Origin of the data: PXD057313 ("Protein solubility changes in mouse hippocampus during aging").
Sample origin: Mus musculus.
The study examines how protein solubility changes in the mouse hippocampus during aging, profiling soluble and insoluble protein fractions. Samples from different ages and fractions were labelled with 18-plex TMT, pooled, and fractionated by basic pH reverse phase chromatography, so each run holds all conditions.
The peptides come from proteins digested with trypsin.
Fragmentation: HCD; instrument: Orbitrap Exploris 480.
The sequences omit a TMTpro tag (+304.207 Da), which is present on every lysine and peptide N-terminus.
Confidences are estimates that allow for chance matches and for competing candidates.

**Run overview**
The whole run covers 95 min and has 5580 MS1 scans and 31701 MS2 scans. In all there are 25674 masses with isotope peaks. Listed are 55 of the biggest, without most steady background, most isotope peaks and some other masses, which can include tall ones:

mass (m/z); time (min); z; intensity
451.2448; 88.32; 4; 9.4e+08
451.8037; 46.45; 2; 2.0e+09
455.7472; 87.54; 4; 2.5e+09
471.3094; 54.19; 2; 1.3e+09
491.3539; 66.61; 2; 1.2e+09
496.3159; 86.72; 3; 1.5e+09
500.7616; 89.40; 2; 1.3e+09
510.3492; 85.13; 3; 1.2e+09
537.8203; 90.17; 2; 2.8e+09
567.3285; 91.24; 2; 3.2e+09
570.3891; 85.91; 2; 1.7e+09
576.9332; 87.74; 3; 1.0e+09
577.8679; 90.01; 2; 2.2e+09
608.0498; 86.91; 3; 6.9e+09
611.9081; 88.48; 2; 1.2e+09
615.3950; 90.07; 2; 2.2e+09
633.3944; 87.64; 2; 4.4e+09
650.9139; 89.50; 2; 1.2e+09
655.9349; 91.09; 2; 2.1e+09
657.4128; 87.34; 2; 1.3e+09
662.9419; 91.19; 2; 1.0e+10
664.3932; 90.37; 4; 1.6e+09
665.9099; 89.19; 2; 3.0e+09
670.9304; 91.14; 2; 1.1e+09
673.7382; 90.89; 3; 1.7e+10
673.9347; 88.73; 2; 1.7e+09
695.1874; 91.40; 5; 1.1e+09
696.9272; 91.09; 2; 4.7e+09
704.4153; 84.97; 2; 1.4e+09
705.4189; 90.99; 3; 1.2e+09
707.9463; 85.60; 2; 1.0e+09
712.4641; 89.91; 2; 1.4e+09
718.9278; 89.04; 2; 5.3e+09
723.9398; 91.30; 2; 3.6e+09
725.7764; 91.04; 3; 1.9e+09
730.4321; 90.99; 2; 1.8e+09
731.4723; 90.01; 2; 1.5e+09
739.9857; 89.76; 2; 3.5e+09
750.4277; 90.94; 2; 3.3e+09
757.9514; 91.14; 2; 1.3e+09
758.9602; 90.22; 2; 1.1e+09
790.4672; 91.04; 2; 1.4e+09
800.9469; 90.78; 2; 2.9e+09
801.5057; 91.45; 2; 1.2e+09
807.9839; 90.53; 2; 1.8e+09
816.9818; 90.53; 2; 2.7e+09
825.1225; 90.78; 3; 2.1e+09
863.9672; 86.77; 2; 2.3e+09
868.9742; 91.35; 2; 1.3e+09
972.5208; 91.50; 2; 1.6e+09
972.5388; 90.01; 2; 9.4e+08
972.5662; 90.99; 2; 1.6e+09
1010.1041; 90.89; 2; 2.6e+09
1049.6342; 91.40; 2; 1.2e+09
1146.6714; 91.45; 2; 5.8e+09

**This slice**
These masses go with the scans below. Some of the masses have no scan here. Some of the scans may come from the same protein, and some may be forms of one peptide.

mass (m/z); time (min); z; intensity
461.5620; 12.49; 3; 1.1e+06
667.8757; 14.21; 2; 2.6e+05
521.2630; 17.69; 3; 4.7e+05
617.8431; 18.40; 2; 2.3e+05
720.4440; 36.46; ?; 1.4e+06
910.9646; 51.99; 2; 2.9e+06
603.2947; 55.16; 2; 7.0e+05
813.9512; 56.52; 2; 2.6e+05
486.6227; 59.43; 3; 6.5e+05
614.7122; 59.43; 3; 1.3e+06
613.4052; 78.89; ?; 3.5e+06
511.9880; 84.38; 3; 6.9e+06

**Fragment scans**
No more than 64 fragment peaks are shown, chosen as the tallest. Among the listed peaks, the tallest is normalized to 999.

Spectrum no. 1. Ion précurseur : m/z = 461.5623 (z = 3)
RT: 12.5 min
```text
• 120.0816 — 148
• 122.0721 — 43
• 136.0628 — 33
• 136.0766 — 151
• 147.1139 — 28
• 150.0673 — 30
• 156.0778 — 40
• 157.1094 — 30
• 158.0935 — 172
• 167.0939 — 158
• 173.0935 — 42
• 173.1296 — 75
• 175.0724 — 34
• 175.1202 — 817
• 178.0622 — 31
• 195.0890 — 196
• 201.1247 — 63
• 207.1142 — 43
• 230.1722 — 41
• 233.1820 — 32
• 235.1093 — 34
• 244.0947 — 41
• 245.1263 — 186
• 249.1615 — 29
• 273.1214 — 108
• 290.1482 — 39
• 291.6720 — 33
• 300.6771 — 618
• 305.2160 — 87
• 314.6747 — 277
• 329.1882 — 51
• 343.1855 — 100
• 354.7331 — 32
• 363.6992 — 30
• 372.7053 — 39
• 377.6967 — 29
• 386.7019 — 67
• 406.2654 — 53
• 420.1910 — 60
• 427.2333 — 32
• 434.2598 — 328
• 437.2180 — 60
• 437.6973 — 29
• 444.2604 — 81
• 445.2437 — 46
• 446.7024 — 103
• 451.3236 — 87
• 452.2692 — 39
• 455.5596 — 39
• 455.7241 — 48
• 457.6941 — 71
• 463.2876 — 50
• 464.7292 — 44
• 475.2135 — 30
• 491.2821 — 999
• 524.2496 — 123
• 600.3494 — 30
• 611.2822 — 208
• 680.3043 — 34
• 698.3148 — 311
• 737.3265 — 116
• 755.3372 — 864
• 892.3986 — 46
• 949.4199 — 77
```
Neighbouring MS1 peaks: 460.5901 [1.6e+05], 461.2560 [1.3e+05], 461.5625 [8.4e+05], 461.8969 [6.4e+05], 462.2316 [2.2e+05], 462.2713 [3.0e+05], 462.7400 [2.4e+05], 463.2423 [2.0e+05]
Explained peaks: 175.1202 -> y1, 290.1482 -> y2, 437.2180 -> y3, 524.2496 -> y4, 611.2822 -> y5, 698.3148 -> y6, 755.3372 -> y7, 892.3986 -> y8, 446.7024 -> y8^2, 949.4199 -> y9, 475.2135 -> y9^2, 434.2598 -> b1, 491.2821 -> b2, 314.6747 -> b3^2, 343.1855 -> b4^2, 386.7019 -> b5^2, 157.1094 -> y1-H2O, 158.0935 -> y1-NH3, 273.1214 -> y2-NH3, 420.1910 -> y3-NH3, 680.3043 -> y6-H2O, 737.3265 -> y7-H2O, 437.6973 -> y8-H2O^2, 377.6967 -> b5-H2O^2, 464.7292 -> b7-H2O^2, 406.2654 -> a1, 463.2876 -> a2, 600.3494 -> a3, 455.5596 -> parent-H2O^3, 167.0939 -> internal GH-CO, 175.0724 -> internal SS, 195.0890 -> internal GH, 207.1142 -> internal SF-CO, 235.1093 -> internal SF, 120.0816 -> imm F, 305.2160 -> cleaved tag
Candidates, best first:
1. EGHGSSSFDR, probability 0.99
Source protein: Pre-mRNA-splicing factor 38B (Prpf38b, Q80SY5)

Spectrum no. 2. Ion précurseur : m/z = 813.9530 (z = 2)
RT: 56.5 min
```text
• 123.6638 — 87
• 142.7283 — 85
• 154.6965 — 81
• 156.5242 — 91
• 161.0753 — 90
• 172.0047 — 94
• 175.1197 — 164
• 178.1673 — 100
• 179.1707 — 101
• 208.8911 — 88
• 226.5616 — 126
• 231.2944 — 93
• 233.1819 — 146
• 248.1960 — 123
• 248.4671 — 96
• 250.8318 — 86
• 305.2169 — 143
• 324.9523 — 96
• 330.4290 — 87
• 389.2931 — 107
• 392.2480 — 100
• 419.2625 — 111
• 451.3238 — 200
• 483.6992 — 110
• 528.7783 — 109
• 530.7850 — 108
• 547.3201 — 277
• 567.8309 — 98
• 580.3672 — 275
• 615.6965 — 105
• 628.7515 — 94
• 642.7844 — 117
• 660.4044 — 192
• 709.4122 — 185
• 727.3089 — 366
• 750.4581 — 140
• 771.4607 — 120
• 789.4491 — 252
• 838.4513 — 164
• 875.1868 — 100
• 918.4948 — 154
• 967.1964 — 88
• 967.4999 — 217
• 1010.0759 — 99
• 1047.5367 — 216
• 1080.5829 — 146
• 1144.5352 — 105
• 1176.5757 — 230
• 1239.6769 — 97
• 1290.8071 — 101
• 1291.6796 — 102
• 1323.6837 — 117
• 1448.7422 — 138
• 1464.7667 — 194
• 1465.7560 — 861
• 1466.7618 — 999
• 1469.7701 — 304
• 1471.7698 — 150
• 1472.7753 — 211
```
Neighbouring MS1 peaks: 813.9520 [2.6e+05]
Explained peaks: 451.3238 -> y1, 580.3672 -> y2, 709.4122 -> y3, 838.4513 -> y4, 967.4999 -> y5, 1080.5829 -> y6, 419.2625 -> b2, 547.3201 -> b3, 660.4044 -> b4, 789.4491 -> b5, 918.4948 -> b6, 1047.5367 -> b7, 1176.5757 -> b8, 305.2169 -> cleaved tag
Candidates, best first:
1. GGQLEEEEK, probability 0.99
Source protein: Tetratricopeptide repeat protein 14 (Ttc14, Q9CSP9)

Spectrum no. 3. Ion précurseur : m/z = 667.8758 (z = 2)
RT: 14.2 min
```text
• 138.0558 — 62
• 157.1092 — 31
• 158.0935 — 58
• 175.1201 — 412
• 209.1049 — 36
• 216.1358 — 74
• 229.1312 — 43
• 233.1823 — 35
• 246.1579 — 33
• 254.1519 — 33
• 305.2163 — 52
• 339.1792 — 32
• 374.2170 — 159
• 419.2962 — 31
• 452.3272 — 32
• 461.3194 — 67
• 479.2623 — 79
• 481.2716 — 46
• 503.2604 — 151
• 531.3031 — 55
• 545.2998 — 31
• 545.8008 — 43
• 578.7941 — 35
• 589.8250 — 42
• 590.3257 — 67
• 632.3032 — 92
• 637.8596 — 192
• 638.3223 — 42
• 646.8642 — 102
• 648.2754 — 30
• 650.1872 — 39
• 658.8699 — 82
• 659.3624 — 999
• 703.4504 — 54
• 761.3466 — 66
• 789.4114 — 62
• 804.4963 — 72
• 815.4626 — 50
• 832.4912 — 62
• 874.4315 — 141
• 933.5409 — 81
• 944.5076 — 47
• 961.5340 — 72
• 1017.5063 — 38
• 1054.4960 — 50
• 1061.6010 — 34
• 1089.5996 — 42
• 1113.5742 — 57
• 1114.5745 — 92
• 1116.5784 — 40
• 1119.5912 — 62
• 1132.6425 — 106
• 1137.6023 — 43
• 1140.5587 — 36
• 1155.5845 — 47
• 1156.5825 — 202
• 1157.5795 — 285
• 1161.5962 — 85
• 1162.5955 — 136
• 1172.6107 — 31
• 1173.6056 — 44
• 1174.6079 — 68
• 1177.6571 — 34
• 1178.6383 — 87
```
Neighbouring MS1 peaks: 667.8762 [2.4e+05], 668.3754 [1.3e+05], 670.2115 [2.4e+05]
Explained peaks: 175.1201 -> y1, 246.1579 -> y2, 374.2170 -> y3, 503.2604 -> y4, 632.3032 -> y5, 761.3466 -> y6, 874.4315 -> y7, 461.3194 -> b1, 703.4504 -> b3, 832.4912 -> b4, 961.5340 -> b5, 481.2716 -> b5^2, 1089.5996 -> b6, 545.2998 -> b6^2, 157.1092 -> y1-H2O, 158.0935 -> y1-NH3, 229.1312 -> y2-NH3, 815.4626 -> b4-NH3, 944.5076 -> b5-NH3, 804.4963 -> a4, 933.5409 -> a5, 1061.6010 -> a6, 658.8699 -> parent-H2O^2, 659.3624 -> parent-NH3^2, 305.2163 -> cleaved tag
Candidates, best first:
1. RLEEEQAR, probability 0.99
Source protein: Ensconsin (Map7, O88735)

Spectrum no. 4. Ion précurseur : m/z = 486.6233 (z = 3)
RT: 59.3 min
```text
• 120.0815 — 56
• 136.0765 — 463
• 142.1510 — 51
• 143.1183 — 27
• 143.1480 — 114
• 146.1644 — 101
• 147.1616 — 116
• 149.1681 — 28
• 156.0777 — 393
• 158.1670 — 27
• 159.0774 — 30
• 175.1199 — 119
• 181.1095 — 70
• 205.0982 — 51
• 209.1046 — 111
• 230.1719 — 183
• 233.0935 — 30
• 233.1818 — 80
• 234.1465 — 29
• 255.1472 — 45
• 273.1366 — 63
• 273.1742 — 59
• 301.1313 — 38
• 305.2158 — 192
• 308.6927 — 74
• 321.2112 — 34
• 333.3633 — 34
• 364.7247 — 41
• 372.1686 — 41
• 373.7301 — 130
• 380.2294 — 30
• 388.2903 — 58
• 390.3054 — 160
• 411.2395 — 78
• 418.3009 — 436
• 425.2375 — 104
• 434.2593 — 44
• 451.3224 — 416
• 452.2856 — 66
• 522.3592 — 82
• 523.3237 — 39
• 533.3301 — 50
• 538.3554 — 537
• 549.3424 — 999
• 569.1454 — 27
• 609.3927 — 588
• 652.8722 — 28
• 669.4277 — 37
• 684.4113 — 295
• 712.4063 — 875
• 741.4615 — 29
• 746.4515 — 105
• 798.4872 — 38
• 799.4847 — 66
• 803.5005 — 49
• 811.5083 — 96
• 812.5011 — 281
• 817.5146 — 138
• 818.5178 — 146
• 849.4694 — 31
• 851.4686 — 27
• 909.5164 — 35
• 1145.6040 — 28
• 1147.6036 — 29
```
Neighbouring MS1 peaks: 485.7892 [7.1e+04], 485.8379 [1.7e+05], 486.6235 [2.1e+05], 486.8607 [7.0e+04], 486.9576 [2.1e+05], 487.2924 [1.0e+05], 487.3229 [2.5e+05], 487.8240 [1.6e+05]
Explained peaks: 451.3224 -> y1, 538.3554 -> y2, 609.3927 -> y3, 746.4515 -> y4, 373.7301 -> y4^2, 909.5164 -> y5, 418.3009 -> b1, 549.3424 -> b2, 712.4063 -> b3, 849.4694 -> b4, 425.2375 -> b4^2, 364.7247 -> y4-H2O^2, 390.3054 -> a1, 684.4113 -> a3, 159.0774 -> internal AS, 181.1095 -> internal HA-CO, 209.1046 -> internal HA, 273.1366 -> internal YH-CO, 301.1313 -> internal YH, 372.1686 -> internal YHA, 136.0765 -> imm Y, 305.2158 -> cleaved tag
Candidates, best first:
1. IMYHASK, probability 0.99
Source protein: Tyrosine-protein kinase CSK (Csk, P41241)

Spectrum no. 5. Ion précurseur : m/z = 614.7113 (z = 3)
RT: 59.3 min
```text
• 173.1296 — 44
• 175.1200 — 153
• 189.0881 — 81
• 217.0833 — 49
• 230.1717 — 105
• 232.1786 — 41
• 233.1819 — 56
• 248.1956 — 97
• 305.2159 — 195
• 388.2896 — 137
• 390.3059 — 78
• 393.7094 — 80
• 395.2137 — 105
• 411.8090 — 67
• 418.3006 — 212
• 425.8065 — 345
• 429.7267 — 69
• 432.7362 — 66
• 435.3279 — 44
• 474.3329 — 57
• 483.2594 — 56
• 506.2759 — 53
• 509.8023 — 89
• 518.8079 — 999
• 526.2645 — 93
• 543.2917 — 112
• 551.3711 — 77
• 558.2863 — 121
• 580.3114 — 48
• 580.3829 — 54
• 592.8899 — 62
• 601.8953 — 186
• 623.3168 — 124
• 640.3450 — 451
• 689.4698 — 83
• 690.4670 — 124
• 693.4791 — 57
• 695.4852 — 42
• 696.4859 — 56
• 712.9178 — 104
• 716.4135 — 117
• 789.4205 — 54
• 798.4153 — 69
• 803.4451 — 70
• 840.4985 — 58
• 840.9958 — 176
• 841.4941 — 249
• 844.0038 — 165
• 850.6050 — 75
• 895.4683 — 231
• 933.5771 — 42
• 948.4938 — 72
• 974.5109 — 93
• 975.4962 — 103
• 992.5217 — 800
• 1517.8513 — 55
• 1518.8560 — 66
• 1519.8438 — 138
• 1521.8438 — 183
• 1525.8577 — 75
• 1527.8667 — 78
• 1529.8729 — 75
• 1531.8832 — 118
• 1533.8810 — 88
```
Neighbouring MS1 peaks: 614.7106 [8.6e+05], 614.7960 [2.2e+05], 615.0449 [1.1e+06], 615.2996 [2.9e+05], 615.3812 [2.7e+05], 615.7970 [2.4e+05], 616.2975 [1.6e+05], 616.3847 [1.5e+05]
Explained peaks: 175.1200 -> y1, 543.2917 -> y5, 640.3450 -> y6, 798.4153 -> y8, 895.4683 -> y9, 992.5217 -> y10, 712.9178 -> y11^2, 418.3006 -> b1, 850.6050 -> b2, 425.8065 -> b2^2, 474.3329 -> b3^2, 551.3711 -> b5^2, 601.8953 -> b6^2, 526.2645 -> y5-NH3, 623.3168 -> y6-NH3, 974.5109 -> y10-H2O, 975.4962 -> y10-NH3, 592.8899 -> b6-H2O^2, 390.3059 -> a1, 305.2159 -> cleaved tag
Candidates, best first:
1. LKPPGTPPPSSR, probability 0.99
Source protein: Kinase suppressor of Ras 2 (Ksr2, Q3UVC0)

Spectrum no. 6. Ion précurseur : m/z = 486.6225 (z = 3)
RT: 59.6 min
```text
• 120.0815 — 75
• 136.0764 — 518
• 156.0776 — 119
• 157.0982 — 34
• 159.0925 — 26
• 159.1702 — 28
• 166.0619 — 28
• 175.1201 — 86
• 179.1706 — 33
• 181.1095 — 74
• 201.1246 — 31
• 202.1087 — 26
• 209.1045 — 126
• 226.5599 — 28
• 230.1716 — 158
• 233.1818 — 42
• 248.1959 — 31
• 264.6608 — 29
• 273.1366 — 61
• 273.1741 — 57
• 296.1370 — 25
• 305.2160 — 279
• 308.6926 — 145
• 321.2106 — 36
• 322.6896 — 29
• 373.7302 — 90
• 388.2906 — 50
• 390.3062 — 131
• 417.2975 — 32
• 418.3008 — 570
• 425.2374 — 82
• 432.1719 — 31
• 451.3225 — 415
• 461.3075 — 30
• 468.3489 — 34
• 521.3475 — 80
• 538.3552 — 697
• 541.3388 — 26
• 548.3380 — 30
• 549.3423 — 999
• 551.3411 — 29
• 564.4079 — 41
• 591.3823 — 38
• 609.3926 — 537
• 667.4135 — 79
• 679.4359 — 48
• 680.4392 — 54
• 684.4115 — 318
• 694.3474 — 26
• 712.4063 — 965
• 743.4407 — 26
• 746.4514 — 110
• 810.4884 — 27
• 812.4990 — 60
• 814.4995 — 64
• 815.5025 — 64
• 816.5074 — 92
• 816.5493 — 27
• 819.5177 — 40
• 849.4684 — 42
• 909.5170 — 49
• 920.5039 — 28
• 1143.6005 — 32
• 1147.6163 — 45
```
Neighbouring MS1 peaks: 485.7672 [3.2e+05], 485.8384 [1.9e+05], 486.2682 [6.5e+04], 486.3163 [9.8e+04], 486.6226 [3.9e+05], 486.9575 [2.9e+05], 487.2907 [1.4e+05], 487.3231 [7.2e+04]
The same precursor as scan 4 and at about the same time. The peaks in common include that scan's b4, b4^2, y1, y2, y3, y4, y4^2 and y5.
Explained peaks: 451.3225 -> y1, 538.3552 -> y2, 609.3926 -> y3, 746.4514 -> y4, 373.7302 -> y4^2, 909.5170 -> y5, 418.3008 -> b1, 549.3423 -> b2, 712.4063 -> b3, 849.4684 -> b4, 425.2374 -> b4^2, 920.5039 -> b5, 591.3823 -> y3-H2O, 390.3062 -> a1, 521.3475 -> a2, 684.4115 -> a3, 181.1095 -> internal HA-CO, 209.1045 -> internal HA, 296.1370 -> internal HAS, 432.1719 -> internal MYH, 136.0764 -> imm Y, 305.2160 -> cleaved tag
Candidates, best first:
1. IMYHASK, probability 0.99
Source protein: Tyrosine-protein kinase CSK (Csk, P41241)

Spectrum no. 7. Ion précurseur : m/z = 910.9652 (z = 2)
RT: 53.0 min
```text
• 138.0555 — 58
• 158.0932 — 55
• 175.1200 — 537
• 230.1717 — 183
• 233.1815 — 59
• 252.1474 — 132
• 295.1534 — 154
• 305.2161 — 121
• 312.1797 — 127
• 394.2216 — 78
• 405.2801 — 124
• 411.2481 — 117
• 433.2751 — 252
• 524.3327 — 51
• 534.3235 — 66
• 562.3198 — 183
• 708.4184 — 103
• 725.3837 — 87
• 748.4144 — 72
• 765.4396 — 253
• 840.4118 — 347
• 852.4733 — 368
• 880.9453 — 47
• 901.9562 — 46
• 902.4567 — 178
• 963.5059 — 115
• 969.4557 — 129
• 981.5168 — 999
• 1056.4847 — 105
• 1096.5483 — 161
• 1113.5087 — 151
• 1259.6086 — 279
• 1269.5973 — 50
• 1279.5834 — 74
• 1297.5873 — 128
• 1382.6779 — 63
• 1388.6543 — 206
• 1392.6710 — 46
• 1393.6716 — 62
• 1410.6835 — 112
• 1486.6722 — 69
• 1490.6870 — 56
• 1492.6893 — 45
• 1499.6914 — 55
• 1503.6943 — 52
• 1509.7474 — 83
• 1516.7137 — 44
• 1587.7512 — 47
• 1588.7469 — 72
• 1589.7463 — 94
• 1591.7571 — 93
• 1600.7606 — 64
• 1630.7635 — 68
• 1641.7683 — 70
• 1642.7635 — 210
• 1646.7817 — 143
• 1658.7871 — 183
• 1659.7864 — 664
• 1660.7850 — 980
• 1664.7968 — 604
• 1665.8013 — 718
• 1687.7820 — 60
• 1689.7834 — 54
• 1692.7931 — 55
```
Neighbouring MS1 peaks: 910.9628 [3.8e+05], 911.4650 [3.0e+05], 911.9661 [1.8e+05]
Explained peaks: 175.1200 -> y1, 312.1797 -> y2, 411.2481 -> y3, 524.3327 -> y4, 708.4184 -> y6, 765.4396 -> y7, 852.4733 -> y8, 981.5168 -> y9, 1096.5483 -> y10, 1259.6086 -> y11, 1388.6543 -> y12, 433.2751 -> b1, 562.3198 -> b2, 725.3837 -> b3, 840.4118 -> b4, 969.4557 -> b5, 1056.4847 -> b6, 1113.5087 -> b7, 1297.5873 -> b9, 1410.6835 -> b10, 1509.7474 -> b11, 158.0932 -> y1-NH3, 295.1534 -> y2-NH3, 394.2216 -> y3-NH3, 748.4144 -> y7-NH3, 963.5059 -> y9-H2O, 1279.5834 -> b9-H2O, 1392.6710 -> b10-H2O, 405.2801 -> a1, 534.3235 -> a2, 1269.5973 -> a9, 1382.6779 -> a10, 901.9562 -> parent-H2O^2, 902.4567 -> parent-NH3^2, 305.2161 -> cleaved tag, 1393.6716 -> b10-H2O iso1
Candidates, best first:
1. QEYDESGPSIVHR, probability 0.99
Source protein: Actin, cytoplasmic 2 (Actg1, P63260) (or a close relative)

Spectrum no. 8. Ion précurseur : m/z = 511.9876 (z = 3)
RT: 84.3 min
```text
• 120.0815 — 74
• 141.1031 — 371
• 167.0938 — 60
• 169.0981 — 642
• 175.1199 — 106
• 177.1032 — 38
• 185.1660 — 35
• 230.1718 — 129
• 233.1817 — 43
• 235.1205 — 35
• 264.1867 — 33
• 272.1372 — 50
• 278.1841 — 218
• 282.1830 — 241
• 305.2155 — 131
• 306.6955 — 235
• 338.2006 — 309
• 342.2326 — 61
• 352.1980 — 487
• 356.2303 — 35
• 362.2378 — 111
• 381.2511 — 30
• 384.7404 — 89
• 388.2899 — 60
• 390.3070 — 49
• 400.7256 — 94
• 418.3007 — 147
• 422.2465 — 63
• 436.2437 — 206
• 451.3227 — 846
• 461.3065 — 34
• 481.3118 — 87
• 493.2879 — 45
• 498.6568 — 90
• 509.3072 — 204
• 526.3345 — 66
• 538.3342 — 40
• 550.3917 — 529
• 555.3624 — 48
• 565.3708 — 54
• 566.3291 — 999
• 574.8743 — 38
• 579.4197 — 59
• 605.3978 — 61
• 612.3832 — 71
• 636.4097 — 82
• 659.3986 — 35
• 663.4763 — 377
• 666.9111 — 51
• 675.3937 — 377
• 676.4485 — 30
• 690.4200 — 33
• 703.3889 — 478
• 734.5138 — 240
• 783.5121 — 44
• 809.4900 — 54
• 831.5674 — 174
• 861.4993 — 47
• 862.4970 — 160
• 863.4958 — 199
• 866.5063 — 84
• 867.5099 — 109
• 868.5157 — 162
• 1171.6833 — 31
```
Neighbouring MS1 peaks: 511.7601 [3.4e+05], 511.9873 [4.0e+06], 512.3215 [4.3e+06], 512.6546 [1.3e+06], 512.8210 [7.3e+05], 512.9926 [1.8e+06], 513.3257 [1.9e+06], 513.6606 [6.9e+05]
Explained peaks: 451.3227 -> y1, 550.3917 -> y2, 663.4763 -> y3, 734.5138 -> y4, 831.5674 -> y5, 362.2378 -> b1, 509.3072 -> b2, 566.3291 -> b3, 703.3889 -> b4, 352.1980 -> b4^2, 400.7256 -> b5^2, 436.2437 -> b6^2, 481.3118 -> a2, 538.3342 -> a3, 675.3937 -> a4, 141.1031 -> internal PA-CO, 169.0981 -> internal PA, 235.1205 -> internal HP, 282.1830 -> internal PAL, 381.2511 -> internal PALV, 120.0815 -> imm F, 305.2155 -> cleaved tag
Candidates, best first:
1. GFGHPALVK, probability 0.99
Source protein: Kynurenine--oxoglutarate transaminase 3 (Kyat3, Q71RI9)

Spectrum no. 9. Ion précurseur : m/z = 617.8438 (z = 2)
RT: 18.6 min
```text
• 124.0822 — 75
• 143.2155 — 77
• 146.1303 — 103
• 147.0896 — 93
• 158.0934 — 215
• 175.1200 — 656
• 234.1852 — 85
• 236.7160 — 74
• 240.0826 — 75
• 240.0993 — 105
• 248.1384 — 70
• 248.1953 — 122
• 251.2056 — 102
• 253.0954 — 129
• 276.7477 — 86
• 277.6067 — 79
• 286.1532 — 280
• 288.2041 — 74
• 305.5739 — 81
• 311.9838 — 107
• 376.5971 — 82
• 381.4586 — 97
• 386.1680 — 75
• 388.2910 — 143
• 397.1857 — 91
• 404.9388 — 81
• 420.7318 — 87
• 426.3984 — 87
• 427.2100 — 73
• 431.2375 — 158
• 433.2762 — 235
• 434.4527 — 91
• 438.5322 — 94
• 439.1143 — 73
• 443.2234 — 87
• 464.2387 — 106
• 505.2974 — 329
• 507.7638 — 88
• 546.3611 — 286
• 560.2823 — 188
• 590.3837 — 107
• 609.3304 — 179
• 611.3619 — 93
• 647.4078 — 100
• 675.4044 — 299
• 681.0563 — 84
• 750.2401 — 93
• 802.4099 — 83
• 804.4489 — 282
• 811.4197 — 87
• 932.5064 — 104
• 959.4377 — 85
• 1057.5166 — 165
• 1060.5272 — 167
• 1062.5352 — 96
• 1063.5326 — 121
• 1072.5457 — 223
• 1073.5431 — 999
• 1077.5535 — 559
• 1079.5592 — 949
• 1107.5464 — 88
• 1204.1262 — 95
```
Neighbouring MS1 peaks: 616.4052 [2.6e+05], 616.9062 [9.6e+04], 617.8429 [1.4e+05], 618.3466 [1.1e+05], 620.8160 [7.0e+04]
Explained peaks: 175.1200 -> y1, 431.2375 -> y3, 560.2823 -> y4, 802.4099 -> y6, 433.2762 -> b1, 546.3611 -> b2, 675.4044 -> b3, 804.4489 -> b4, 932.5064 -> b5, 158.0934 -> y1-NH3, 286.1532 -> y2-NH3, 647.4078 -> a3, 609.3304 -> parent-NH3^2, 386.1680 -> internal EQQ
Candidates, best first:
1. QLEEQQR, probability 0.90
Source protein: Kinesin-like protein KIF7 (Kif7, B7ZNG0) (or a close relative)

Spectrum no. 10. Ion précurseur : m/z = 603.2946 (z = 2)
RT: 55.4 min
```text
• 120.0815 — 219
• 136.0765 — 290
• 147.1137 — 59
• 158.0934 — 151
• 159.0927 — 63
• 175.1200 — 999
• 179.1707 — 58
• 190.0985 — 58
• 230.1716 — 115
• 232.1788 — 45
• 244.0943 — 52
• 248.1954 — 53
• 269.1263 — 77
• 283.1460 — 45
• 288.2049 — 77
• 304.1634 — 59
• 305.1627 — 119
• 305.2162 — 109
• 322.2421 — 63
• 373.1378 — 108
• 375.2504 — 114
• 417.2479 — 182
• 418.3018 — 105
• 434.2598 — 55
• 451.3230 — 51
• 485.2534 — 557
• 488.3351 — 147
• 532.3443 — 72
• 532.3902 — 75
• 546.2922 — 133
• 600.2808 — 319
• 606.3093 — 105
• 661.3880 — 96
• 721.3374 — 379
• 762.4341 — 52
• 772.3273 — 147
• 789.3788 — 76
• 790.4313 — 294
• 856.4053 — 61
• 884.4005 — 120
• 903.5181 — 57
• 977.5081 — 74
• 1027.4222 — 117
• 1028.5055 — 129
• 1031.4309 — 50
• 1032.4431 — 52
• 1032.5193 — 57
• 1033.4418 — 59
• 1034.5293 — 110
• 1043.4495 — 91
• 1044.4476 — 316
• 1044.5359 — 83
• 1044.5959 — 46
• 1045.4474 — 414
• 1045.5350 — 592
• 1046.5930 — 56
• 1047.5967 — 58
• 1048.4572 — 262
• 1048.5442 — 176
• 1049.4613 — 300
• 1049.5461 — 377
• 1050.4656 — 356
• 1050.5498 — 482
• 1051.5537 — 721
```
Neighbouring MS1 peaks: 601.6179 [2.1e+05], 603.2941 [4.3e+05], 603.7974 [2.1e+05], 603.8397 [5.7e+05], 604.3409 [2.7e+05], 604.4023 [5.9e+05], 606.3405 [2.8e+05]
Explained peaks: 175.1200 -> y1, 485.2534 -> y3, 600.2808 -> y4, 772.3273 -> y6, 434.2598 -> b1, 606.3093 -> b3, 721.3374 -> b4, 884.4005 -> b5, 158.0934 -> y1-NH3, 305.1627 -> y2-NH3, 856.4053 -> a5, 120.0815 -> imm F, 136.0765 -> imm Y, 305.2162 -> cleaved tag
Candidates, best first:
1. EGDDYFR, probability 0.98
Source protein: Rhophilin-2 (Rhpn2, Q8BWR8)

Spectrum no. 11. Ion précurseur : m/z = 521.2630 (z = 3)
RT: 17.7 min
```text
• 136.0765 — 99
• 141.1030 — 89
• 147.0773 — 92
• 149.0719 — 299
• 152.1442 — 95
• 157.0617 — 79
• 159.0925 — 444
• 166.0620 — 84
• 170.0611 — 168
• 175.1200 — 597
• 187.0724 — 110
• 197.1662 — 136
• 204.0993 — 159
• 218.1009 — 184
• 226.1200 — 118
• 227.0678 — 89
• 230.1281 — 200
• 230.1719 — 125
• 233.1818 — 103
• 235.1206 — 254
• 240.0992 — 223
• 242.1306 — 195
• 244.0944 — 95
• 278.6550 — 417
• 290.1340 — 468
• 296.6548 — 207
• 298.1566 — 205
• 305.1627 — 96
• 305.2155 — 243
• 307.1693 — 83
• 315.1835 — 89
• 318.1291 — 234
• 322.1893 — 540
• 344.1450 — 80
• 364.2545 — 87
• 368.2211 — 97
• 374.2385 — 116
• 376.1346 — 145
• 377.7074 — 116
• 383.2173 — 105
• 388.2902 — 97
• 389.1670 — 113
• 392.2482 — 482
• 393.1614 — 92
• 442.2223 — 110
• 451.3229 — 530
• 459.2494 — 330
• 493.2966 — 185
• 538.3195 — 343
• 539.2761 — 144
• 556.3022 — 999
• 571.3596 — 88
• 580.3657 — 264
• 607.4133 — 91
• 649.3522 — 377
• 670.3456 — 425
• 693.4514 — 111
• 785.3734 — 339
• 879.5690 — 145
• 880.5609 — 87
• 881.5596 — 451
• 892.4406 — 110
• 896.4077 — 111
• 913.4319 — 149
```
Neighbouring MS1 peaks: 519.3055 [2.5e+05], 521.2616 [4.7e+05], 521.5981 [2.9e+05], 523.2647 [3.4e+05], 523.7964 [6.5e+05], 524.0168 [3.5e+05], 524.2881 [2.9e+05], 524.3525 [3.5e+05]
Explained peaks: 175.1200 -> y1, 322.1893 -> y2, 459.2494 -> y3, 230.1281 -> y3^2, 556.3022 -> y4, 278.6550 -> y4^2, 670.3456 -> y5, 785.3734 -> y6, 913.4319 -> y7, 392.2482 -> b1, 649.3522 -> b3, 892.4406 -> b5, 305.1627 -> y2-NH3, 442.2223 -> y3-NH3, 539.2761 -> y4-NH3, 896.4077 -> y7-NH3, 364.2545 -> a1, 493.2966 -> a2, 235.1206 -> internal PH, 244.0944 -> internal QD, 305.2155 -> cleaved tag
Candidates, best first:
1. SEQQDNPHFR, probability 0.99
Source protein: Tetratricopeptide repeat protein 14 (Ttc14, Q9CSP9)

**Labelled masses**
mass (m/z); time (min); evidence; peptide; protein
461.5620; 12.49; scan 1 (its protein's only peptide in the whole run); EGHGSSSFDR; Prpf38b (rests on one peptide)
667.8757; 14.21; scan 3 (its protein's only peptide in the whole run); RLEEEQAR; Map7 (rests on one peptide)
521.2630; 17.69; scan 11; SEQQDNPHFR; Ttc14
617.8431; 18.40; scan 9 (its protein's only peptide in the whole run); QLEEQQR; Kif7 (or a close relative) (rests on one peptide)
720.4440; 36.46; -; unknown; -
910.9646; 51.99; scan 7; QEYDESGPSIVHR; Actg1 (or a close relative)
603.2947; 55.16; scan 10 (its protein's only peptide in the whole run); EGDDYFR; Rhpn2 (rests on one peptide)
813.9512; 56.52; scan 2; GGQLEEEEK; Ttc14
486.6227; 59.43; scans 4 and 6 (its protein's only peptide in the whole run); IMYHASK; Csk (rests on one peptide)
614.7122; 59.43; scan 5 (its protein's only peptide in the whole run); LKPPGTPPPSSR; Ksr2 (rests on one peptide)
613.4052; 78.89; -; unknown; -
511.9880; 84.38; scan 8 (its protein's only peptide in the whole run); GFGHPALVK; Kyat3 (rests on one peptide)

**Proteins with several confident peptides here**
- Scans 2 and 11: 2 peptides of Tetratricopeptide repeat protein 14 (Ttc14, Q9CSP9). These scans cover residues 23-32 and 388-396 of its 766 residues.